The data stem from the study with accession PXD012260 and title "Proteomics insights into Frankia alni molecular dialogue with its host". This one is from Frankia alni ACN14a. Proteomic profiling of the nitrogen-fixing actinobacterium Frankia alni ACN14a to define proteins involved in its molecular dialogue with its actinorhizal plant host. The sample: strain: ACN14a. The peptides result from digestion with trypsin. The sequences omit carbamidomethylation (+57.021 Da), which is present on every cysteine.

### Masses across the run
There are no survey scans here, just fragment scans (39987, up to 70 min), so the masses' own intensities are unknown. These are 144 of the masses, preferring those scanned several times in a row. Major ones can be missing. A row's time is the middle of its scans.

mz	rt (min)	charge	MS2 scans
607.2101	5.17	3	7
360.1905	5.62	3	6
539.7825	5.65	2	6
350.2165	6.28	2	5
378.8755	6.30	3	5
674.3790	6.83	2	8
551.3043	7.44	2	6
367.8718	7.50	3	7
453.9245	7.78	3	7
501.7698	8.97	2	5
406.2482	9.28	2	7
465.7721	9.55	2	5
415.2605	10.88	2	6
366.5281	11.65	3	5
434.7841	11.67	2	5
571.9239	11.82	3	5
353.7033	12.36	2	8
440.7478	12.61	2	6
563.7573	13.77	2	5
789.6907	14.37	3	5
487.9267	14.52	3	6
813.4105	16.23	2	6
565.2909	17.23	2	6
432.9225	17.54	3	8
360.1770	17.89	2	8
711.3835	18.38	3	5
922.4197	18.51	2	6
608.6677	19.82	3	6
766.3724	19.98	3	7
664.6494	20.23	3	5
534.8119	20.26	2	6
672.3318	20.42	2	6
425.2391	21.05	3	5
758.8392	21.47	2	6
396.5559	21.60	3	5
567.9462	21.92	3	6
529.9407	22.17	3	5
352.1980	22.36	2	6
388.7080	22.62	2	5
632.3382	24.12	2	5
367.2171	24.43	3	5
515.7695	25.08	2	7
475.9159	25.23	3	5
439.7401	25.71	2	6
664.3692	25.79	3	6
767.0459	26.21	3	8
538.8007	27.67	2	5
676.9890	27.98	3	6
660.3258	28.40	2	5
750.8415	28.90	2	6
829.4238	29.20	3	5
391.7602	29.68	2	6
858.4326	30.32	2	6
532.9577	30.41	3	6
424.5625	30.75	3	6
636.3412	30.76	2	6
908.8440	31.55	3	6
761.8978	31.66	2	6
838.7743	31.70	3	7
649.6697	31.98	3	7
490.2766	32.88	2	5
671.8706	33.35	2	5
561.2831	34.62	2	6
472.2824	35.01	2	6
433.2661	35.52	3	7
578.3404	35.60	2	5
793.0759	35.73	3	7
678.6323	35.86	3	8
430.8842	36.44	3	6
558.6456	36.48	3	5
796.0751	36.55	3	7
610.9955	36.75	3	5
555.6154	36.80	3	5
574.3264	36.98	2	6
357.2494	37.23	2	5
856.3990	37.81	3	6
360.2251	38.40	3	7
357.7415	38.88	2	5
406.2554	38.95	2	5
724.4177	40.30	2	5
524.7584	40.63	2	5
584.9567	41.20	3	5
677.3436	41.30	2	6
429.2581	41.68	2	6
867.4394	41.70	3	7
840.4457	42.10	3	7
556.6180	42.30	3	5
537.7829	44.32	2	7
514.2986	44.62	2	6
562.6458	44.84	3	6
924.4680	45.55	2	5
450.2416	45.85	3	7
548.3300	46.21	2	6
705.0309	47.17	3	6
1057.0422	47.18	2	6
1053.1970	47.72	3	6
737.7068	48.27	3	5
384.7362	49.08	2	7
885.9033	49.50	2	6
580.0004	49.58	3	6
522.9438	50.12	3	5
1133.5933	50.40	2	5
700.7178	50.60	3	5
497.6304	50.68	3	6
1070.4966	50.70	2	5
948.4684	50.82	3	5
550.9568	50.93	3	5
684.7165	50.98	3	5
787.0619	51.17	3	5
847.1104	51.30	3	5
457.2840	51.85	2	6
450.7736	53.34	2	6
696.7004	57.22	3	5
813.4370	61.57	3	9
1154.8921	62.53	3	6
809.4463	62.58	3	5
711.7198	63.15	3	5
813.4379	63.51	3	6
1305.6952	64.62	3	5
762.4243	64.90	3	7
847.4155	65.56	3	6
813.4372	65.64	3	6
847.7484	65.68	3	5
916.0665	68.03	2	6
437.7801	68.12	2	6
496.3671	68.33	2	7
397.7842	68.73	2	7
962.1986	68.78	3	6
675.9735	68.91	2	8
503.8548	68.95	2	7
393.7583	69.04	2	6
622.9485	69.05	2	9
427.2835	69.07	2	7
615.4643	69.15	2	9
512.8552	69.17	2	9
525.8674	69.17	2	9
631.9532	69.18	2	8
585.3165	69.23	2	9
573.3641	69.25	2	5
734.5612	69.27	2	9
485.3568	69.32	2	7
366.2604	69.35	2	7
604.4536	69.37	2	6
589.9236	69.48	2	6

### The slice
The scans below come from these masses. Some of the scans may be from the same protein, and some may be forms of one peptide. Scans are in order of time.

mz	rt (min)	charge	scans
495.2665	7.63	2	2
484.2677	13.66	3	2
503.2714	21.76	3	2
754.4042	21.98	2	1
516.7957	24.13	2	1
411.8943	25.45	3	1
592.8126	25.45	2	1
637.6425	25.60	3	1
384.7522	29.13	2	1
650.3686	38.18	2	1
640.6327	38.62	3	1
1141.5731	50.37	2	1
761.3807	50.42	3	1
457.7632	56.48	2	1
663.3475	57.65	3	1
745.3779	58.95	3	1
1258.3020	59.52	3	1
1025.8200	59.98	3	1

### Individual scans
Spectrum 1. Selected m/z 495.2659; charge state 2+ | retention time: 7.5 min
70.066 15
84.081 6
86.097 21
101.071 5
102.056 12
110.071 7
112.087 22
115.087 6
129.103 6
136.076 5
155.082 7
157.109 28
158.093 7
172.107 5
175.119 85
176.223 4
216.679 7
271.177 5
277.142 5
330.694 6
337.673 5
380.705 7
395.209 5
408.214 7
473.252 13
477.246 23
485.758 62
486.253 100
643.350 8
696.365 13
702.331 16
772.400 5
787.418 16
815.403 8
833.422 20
Possible sequences:
1. RHTGSYLR, probability 0.99
Explained peaks: [(175.119, "y1 +R"), (696.365, "y6"), (833.422, "y7 +H"), (395.209, "b3 +RHT"), (702.331, "b6 +GSY"), (815.403, "b7 +L"), (408.214, "b7^2"), (157.109, "y1-H2O"), (158.093, "y1-NH3"), (271.177, "y2-NH3"), (277.142, "b2-NH3"), (787.418, "a7"), (486.253, "prec-H2O^2"), (86.097, "immonium L/I"), (110.071, "immonium H"), (112.087, "immonium R-NH3"), (136.076, "immonium Y")]

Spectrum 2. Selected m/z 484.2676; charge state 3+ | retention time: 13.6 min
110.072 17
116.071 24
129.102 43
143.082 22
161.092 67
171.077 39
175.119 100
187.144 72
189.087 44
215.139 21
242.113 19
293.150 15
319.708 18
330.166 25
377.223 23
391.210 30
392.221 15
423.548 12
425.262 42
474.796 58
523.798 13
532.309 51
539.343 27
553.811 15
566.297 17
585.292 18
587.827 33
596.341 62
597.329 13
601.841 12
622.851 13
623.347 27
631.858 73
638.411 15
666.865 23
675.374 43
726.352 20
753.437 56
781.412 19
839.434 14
Possible sequences:
1. TSAQDVPRPPARR, probability 0.99
Explained peaks: [(175.119, "y1 +R"), (425.262, "y7^2"), (474.796, "y8^2 +V"), (532.309, "y9^2 +D"), (596.341, "y10^2 +Q"), (631.858, "y11^2 +A"), (675.374, "y12^2 +S"), (189.087, "b2 +TS"), (523.798, "y9-NH3^2"), (587.827, "y10-NH3^2"), (622.851, "y11-H2O^2"), (623.347, "y11-NH3^2"), (666.865, "y12-NH3^2"), (171.077, "b2-H2O"), (242.113, "b3-H2O"), (161.092, "a2")]

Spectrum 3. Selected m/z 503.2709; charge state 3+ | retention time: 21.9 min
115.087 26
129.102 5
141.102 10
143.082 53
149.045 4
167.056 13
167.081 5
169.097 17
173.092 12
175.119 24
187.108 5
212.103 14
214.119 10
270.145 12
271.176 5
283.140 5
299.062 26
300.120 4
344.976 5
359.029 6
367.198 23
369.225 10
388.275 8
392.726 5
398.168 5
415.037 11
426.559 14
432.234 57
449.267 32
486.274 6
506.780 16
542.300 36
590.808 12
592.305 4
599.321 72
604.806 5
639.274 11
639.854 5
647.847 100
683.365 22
Possible sequences:
1. AAAPNADLTGTRPPR, probability 0.99
Explained peaks: [(175.119, "y1 +R"), (369.225, "y3 +PP"), (392.726, "y7^2"), (449.267, "y8^2 +L"), (506.780, "y9^2 +D"), (542.300, "y10^2 +A"), (599.321, "y11^2 +N"), (647.847, "y12^2 +P"), (432.234, "y12^3"), (683.365, "y13^2 +A"), (143.082, "b2 +AA"), (214.119, "b3 +A"), (590.808, "y11-NH3^2"), (115.087, "a2"), (141.102, "int(AP-CO)"), (169.097, "int(AP)"), (212.103, "int(PN)"), (283.140, "int(APN)"), (398.168, "int(PNAD)")]

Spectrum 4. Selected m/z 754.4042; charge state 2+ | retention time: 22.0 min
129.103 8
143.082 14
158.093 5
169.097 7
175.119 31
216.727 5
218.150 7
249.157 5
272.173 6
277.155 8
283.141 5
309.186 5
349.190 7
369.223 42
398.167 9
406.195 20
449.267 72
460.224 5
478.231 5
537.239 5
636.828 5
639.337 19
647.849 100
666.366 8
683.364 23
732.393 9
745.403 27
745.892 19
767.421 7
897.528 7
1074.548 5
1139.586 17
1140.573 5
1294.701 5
Same neutral mass as scan 3, in a different charge state and at about the same time. Shared peaks include scan 3's b2, y1, y3, y8^2, y12^2 and y13^2.
Possible sequences:
1. AAAPNADLTGTRPPR, probability 0.90
Explained peaks: [(175.119, "y1 +R"), (272.173, "y2 +P"), (369.223, "y3 +P"), (897.528, "y8"), (449.267, "y8^2"), (1294.701, "y12"), (647.849, "y12^2"), (683.364, "y13^2 +A"), (143.082, "b2 +AA"), (1139.586, "b12"), (158.093, "y1-NH3"), (666.366, "y6-NH3"), (767.421, "y7-NH3"), (639.337, "y12-NH3^2"), (745.403, "prec-H2O^2"), (745.892, "prec-NH3^2"), (169.097, "int(AP)"), (283.141, "int(APN)"), (398.167, "int(PNAD)")]

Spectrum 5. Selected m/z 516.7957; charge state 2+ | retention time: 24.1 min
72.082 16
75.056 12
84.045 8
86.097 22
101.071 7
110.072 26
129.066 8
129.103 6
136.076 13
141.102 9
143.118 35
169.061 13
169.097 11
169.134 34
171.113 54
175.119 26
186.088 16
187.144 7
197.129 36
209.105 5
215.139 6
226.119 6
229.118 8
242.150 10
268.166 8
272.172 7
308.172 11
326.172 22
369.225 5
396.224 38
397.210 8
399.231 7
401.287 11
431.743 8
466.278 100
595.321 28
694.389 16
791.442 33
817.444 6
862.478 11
Possible sequences:
1. AVAPVEPPPR, probability 0.99
Explained peaks: [(175.119, "y1 +R"), (272.172, "y2 +P"), (369.225, "y3 +P"), (466.278, "y4 +P"), (595.321, "y5 +E"), (694.389, "y6 +V"), (791.442, "y7 +P"), (396.224, "y7^2"), (862.478, "y8 +A"), (431.743, "y8^2"), (171.113, "b2 +AV"), (242.150, "b3 +A"), (143.118, "a2"), (141.102, "int(AP-CO)"), (169.097, "int(AP)"), (169.134, "int(PV-CO)"), (197.129, "int(PV)"), (229.118, "int(VE)"), (268.166, "int(VAP)"), (326.172, "int(PVE)"), (397.210, "int(APVE)"), (72.082, "immonium V"), (84.045, "immonium E-H2O")]

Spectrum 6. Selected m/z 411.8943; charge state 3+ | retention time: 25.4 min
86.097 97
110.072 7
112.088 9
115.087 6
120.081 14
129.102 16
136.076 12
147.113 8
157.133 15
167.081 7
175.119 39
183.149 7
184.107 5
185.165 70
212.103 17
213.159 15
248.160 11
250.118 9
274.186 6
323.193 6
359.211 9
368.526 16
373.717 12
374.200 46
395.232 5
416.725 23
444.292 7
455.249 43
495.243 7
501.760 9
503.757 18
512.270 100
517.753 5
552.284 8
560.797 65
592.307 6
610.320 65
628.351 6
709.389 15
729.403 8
Possible sequences:
1. LPNYTSNLRR, probability 0.99
Explained peaks: [(175.119, "y1 +R"), (323.193, "y5^2"), (373.717, "y6^2 +T"), (455.249, "y7^2 +Y"), (512.270, "y8^2 +N"), (560.797, "y9^2 +P"), (374.200, "y9^3"), (628.351, "y5-NH3"), (729.403, "y6-NH3"), (503.757, "y8-NH3^2"), (552.284, "y9-NH3^2"), (183.149, "a2"), (184.107, "int(PN-CO)"), (212.103, "int(PN)"), (86.097, "immonium L/I"), (112.088, "immonium R-NH3"), (136.076, "immonium Y")]

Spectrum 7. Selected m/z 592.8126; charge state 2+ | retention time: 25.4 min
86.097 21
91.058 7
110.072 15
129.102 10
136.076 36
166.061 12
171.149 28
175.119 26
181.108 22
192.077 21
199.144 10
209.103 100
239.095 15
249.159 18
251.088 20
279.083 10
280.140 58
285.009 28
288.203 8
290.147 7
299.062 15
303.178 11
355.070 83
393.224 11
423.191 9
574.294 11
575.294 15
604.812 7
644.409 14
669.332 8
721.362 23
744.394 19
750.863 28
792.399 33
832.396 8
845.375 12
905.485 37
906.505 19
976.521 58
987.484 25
Possible sequences:
1. AHALAFAAEGAR, probability 0.99
Explained peaks: [(175.119, "y1 +R"), (303.178, "y3 +GA"), (574.294, "y6 +AAE"), (721.362, "y7 +F"), (792.399, "y8 +A"), (905.485, "y9 +L"), (976.521, "y10 +A"), (209.103, "b2 +AH"), (280.140, "b3 +A"), (393.224, "b4 +L"), (181.108, "a2"), (290.147, "int(AFA)"), (86.097, "immonium L/I"), (110.072, "immonium H")]

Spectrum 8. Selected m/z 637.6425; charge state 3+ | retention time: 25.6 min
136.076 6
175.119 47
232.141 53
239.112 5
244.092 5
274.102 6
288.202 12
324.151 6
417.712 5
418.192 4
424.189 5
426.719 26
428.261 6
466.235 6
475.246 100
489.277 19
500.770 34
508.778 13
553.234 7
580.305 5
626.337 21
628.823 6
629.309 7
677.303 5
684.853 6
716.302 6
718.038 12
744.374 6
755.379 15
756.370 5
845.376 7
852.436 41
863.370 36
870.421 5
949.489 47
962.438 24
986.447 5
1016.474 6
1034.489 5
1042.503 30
Possible sequences:
1. ADGAHTYFVPPEHTAAAR, probability 0.99
Explained peaks: [(175.119, "y1 +R"), (489.277, "y5"), (626.337, "y6 +H"), (755.379, "y7 +E"), (852.436, "y8 +P"), (426.719, "y8^2"), (949.489, "y9 +P"), (475.246, "y9^2"), (244.092, "b3 +ADG"), (553.234, "b6 +AHT"), (716.302, "b7 +Y"), (863.370, "b8 +F"), (962.438, "b9 +V"), (417.712, "y8-H2O^2"), (466.235, "y9-H2O^2"), (239.112, "int(HT)"), (136.076, "immonium Y")]

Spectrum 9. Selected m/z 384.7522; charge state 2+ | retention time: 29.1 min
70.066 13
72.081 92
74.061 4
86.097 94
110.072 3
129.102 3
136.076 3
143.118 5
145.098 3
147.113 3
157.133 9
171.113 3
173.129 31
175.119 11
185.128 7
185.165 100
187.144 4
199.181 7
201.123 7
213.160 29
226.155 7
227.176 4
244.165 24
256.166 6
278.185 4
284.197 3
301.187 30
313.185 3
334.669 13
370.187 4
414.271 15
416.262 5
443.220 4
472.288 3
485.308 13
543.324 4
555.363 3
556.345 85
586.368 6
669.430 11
Possible sequences:
1. VLAALGPK, probability 0.99
Explained peaks: [(147.113, "y1 +K"), (244.165, "y2 +P"), (301.187, "y3 +G"), (414.271, "y4 +L"), (485.308, "y5 +A"), (556.345, "y6 +A"), (669.430, "y7 +L"), (213.160, "b2 +VL"), (284.197, "b3 +A"), (129.102, "y1-H2O"), (226.155, "y2-H2O"), (185.165, "a2"), (143.118, "int(LG-CO)"), (157.133, "int(LA-CO)"), (171.113, "int(LG)"), (185.128, "int(LA)"), (256.166, "int(LAA)"), (313.185, "int(AALG)"), (70.066, "immonium P"), (72.081, "immonium V"), (86.097, "immonium L/I")]

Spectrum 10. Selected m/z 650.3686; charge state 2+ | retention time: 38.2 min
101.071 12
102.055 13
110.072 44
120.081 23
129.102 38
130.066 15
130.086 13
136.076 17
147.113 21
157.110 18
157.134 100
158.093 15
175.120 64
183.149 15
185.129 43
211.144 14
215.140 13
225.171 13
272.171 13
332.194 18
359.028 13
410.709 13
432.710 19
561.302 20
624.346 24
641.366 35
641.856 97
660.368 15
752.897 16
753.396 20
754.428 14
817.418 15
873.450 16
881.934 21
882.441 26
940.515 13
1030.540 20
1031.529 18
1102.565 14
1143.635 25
Possible sequences:
1. RIISWNLGAGGR, probability 0.90
Explained peaks: [(175.120, "y1 +R"), (1030.540, "y10"), (1143.635, "y11 +I"), (157.110, "y1-H2O"), (158.093, "y1-NH3"), (753.396, "b6-NH3"), (641.366, "prec-H2O^2"), (641.856, "prec-NH3^2")]

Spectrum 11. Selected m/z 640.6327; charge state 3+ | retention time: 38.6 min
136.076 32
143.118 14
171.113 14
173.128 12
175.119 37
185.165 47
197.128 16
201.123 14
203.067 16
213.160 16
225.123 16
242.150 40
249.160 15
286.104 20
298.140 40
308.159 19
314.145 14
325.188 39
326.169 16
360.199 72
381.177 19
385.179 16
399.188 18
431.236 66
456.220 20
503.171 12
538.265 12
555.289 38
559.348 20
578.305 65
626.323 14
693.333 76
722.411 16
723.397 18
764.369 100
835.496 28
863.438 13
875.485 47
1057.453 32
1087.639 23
Possible sequences:
1. AAGGQAVANSDDVADFAGAGR, probability 0.99
Explained peaks: [(175.119, "y1 +R"), (360.199, "y4 +GAG"), (431.236, "y5 +A"), (578.305, "y6 +F"), (693.333, "y7 +D"), (764.369, "y8 +A"), (863.438, "y9 +V"), (385.179, "b5"), (456.220, "b6 +A"), (555.289, "b7 +V"), (626.323, "b8 +A"), (1057.453, "b12"), (538.265, "b7-NH3"), (143.118, "int(AV-CO)"), (171.113, "int(AV)"), (203.067, "int(SD)"), (242.150, "int(AVA)"), (314.145, "int(AGGQ)")]

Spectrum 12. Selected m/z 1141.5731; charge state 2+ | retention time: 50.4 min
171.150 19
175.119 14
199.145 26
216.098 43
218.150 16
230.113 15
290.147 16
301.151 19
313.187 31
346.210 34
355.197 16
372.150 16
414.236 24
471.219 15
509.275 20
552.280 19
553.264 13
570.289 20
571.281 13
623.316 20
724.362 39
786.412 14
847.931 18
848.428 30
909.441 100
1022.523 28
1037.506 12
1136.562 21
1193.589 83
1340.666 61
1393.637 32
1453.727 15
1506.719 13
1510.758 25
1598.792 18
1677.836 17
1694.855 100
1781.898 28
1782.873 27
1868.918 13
Possible sequences:
1. VVNTSSPSGLFGNIGQTNYGAAK, probability 0.99
Explained peaks: [(218.150, "y2 +AK"), (346.210, "y4 +GA"), (509.275, "y5 +Y"), (623.316, "y6 +N"), (724.362, "y7 +T"), (909.441, "y9 +GQ"), (1022.523, "y10 +I"), (1136.562, "y11 +N"), (1193.589, "y12 +G"), (1340.666, "y13 +F"), (1453.727, "y14 +L"), (1510.758, "y15 +G"), (1694.855, "y17 +PS"), (847.931, "y17^2"), (1781.898, "y18 +S"), (1868.918, "y19 +S"), (199.145, "b2 +VV"), (313.187, "b3 +N"), (414.236, "b4 +T"), (1677.836, "y17-NH3"), (570.289, "b6-H2O"), (571.281, "b6-NH3"), (171.150, "a2"), (216.098, "int(NT)"), (230.113, "int(QT)"), (355.197, "int(PSGL)"), (848.428, "y17^2 isotope")]

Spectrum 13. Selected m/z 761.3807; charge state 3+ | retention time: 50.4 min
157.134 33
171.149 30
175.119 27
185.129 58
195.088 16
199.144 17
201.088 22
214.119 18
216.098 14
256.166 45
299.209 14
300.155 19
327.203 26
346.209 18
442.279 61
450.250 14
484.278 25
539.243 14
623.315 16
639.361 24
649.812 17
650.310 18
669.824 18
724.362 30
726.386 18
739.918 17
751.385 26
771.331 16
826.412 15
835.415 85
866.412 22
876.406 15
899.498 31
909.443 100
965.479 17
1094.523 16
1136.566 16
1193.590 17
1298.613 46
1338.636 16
Same neutral mass as scan 12, in a different charge state and at about the same time. Shared peaks include scan 12's b2, y4, y6, y7, y9, y11 and y12.
Possible sequences:
1. VVNTSSPSGLFGNIGQTNYGAAK, probability 0.90
Explained peaks: [(346.209, "y4"), (623.315, "y6 +NY"), (724.362, "y7 +T"), (909.443, "y9 +GQ"), (1136.566, "y11 +NI"), (1193.590, "y12 +G"), (199.144, "b2 +VV"), (171.149, "a2")]
Likely also present: LAAALEEDAVGFEVDGHDPVAR, charge 3, m/z 761.04; its peaks: y1 175.119, b2 185.129, b3 256.166, b4 327.203, y4 442.279, y7 751.385, y8 866.412, y9 965.479, y10 1094.523, y12 1298.613

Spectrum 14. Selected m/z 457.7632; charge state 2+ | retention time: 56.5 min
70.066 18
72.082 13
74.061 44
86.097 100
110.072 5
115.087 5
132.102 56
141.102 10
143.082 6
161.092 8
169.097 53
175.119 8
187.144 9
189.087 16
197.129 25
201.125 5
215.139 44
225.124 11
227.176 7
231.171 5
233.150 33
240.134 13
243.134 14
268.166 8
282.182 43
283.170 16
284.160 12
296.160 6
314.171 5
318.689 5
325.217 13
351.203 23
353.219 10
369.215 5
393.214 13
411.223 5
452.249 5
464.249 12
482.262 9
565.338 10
Possible sequences:
1. ELAPALSTL, probability 0.99
Explained peaks: [(132.102, "y1 +L"), (233.150, "y2 +T"), (243.134, "b2 +EL"), (314.171, "b3 +A"), (411.223, "b4 +P"), (482.262, "b5 +A"), (225.124, "b2-H2O"), (296.160, "b3-H2O"), (393.214, "b4-H2O"), (464.249, "b5-H2O"), (215.139, "a2"), (141.102, "int(AP-CO)"), (161.092, "int(ST-CO)"), (169.097, "int(AP)"), (189.087, "int(ST)"), (201.125, "int(LS)"), (240.134, "int(APA)"), (282.182, "int(LAP)"), (353.219, "int(LAPA)"), (369.215, "int(PALS)"), (70.066, "immonium P"), (74.061, "immonium T"), (86.097, "immonium L/I")]

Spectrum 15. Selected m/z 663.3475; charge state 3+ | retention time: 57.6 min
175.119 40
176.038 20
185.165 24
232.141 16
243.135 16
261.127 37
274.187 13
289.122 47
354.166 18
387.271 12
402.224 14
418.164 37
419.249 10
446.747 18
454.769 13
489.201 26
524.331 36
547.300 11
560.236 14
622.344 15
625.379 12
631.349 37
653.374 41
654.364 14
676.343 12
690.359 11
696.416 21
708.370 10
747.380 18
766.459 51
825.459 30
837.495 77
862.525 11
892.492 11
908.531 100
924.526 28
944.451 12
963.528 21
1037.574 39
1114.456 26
Possible sequences:
1. NPLTM(ox)TAAQLALAEAFPGR, probability 0.90
Explained peaks: [(175.119, "y1 +R"), (232.141, "y2 +G"), (547.300, "y5 +AFP"), (676.343, "y6 +E"), (747.380, "y7 +A"), (622.344, "y12^2"), (944.451, "b9")]

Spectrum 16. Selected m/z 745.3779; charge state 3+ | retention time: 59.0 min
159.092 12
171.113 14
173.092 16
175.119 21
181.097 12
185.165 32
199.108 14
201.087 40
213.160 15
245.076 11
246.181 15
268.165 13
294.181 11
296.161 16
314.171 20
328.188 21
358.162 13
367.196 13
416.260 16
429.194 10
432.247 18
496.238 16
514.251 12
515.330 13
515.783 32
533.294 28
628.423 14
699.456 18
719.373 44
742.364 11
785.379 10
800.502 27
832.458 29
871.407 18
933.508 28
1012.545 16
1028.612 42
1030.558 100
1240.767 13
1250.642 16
Possible sequences:
1. EAIAELDELGYPTLWTGEVK, probability 0.99
Explained peaks: [(246.181, "y2 +VK"), (432.247, "y4 +GE"), (533.294, "y5 +T"), (719.373, "y6 +W"), (832.458, "y7 +L"), (933.508, "y8 +T"), (1030.558, "y9 +P"), (515.783, "y9^2"), (1250.642, "y11 +GY"), (201.087, "b2 +EA"), (314.171, "b3 +I"), (514.251, "b5 +AE"), (742.364, "b7 +LD"), (871.407, "b8 +E"), (1012.545, "y9-H2O"), (296.161, "b3-H2O"), (367.196, "b4-H2O"), (496.238, "b5-H2O"), (173.092, "a2"), (171.113, "int(LG)"), (181.097, "int(PT-H2O)"), (199.108, "int(PT)"), (245.076, "int(DE)"), (358.162, "int(ELD)"), (159.092, "immonium W")]

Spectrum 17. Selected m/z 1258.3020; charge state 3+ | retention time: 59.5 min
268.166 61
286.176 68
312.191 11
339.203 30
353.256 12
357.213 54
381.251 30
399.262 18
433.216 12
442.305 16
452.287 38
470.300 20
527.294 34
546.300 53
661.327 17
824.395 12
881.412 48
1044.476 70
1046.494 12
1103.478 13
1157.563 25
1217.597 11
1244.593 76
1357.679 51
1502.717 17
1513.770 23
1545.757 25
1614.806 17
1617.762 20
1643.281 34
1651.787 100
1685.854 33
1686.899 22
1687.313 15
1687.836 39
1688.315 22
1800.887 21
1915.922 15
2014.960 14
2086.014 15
Possible sequences:
1. LATLAPDGTLQNSPVAHAVDDATGVISIYGYDLGNSR isolated at M+1, probability 0.99
Explained peaks: [(433.216, "y4"), (546.300, "y5 +L"), (661.327, "y6 +D"), (824.395, "y7 +Y"), (881.412, "y8 +G"), (1044.476, "y9 +Y"), (1157.563, "y10 +I"), (1244.593, "y11 +S"), (1357.679, "y12 +I"), (1513.770, "y14 +GV"), (1614.806, "y15 +T"), (1685.854, "y16 +A"), (1800.887, "y17 +D"), (1915.922, "y18 +D"), (2014.960, "y19 +V"), (2086.014, "y20 +A"), (1545.757, "y30^2"), (1651.787, "y32^2 +PD"), (1687.313, "y33^2 +A"), (286.176, "b3 +LAT"), (399.262, "b4 +L"), (470.300, "b5 +A"), (1686.899, "b17"), (1643.281, "y32-NH3^2"), (268.166, "b3-H2O"), (381.251, "b4-H2O"), (452.287, "b5-H2O"), (442.305, "a5"), (357.213, "int(ATLA)")]

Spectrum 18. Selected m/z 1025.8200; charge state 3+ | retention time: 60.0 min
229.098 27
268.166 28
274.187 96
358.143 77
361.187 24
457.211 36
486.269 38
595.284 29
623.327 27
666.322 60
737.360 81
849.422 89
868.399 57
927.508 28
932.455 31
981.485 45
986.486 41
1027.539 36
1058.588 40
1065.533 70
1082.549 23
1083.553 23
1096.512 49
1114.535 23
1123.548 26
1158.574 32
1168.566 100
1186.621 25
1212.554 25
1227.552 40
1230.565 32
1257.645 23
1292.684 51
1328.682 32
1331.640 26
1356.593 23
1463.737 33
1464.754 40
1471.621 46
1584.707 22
Possible sequences:
1. GAPYTRPLAQMAAYLDEMDLMAAEQYR, probability 0.99
Explained peaks: [(595.284, "y4"), (666.322, "y5 +A"), (737.360, "y6 +A"), (868.399, "y7 +M"), (981.485, "y8 +L"), (1096.512, "y9 +D"), (1227.552, "y10 +M"), (1356.593, "y11 +E"), (1471.621, "y12 +D"), (1584.707, "y13 +L"), (927.508, "b9"), (1257.645, "b12 +QMA"), (1328.682, "b13 +A")]

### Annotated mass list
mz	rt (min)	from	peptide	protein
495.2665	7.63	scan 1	RHTGSYLR	Luciferase-like domain-containing protein (Q0RUI5)
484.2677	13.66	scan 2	TSAQDVPRPPARR	Luciferase-like domain-containing protein (Q0RUI5)
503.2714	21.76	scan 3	AAAPNADLTGTRPPR	Oxidoreductase (Q0RJ75)
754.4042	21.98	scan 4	AAAPNADLTGTRPPR	Oxidoreductase (Q0RJ75)
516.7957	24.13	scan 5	AVAPVEPPPR	Luciferase-like domain-containing protein (Q0RUI5)
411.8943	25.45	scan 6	LPNYTSNLRR	Luciferase-like domain-containing protein (Q0RUI5)
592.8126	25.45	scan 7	AHALAFAAEGAR	Oxidoreductase (Q0RJ75)
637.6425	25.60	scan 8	ADGAHTYFVPPEHTAAAR	Luciferase-like domain-containing protein (Q0RUI5)
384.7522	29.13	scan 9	VLAALGPK	Luciferase-like domain-containing protein (Q0RUI5)
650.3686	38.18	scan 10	RIISWNLGAGGR	Pyridoxamine 5'-phosphate oxidase N-terminal domain-containing protein (Q0RJS3)
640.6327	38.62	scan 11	AAGGQAVANSDDVADFAGAGR	Oxidoreductase (Q0RJ75)
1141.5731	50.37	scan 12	VVNTSSPSGLFGNIGQTNYGAAK	Oxidoreductase (Q0RJ75)
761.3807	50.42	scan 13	VVNTSSPSGLFGNIGQTNYGAAK	Oxidoreductase (Q0RJ75)
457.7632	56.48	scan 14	ELAPALSTL	Luciferase-like domain-containing protein (Q0RUI5)
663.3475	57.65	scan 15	NPLTM(ox)TAAQLALAEAFPGR	Luciferase-like domain-containing protein (Q0RUI5)
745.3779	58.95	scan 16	EAIAELDELGYPTLWTGEVK	Luciferase-like domain-containing protein (Q0RUI5)
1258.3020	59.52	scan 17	LATLAPDGTLQNSPVAHAVDDATGVISIYGYDLGNSR isolated at M+1	Pyridoxamine 5'-phosphate oxidase N-terminal domain-containing protein (Q0RJS3)
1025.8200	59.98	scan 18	GAPYTRPLAQMAAYLDEMDLMAAEQYR	Luciferase-like domain-containing protein (Q0RUI5)

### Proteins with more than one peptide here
- Scans 1, 2, 5, 6, 8, 9, 14, 15, 16 and 18: 10 peptides of Luciferase-like domain-containing protein (FRAAL0072, Q0RUI5). These scans cover residues 2-14, 36-55, 86-104, 121-165, 174-191, 221-238 and 301-309 of its 309 residues.
- Scans 3, 4, 7, 11, 12 and 13: 4 peptides of Oxidoreductase (FRAAL3794, Q0RJ75). These scans cover residues 22-33, 62-82, 153-175 and 288-302 of its 308 residues.
- Scans 10 and 17: 2 peptides of Pyridoxamine 5'-phosphate oxidase N-terminal domain-containing protein (FRAAL3595, Q0RJS3). These scans cover residues 19-55 and 114-125 of its 133 residues.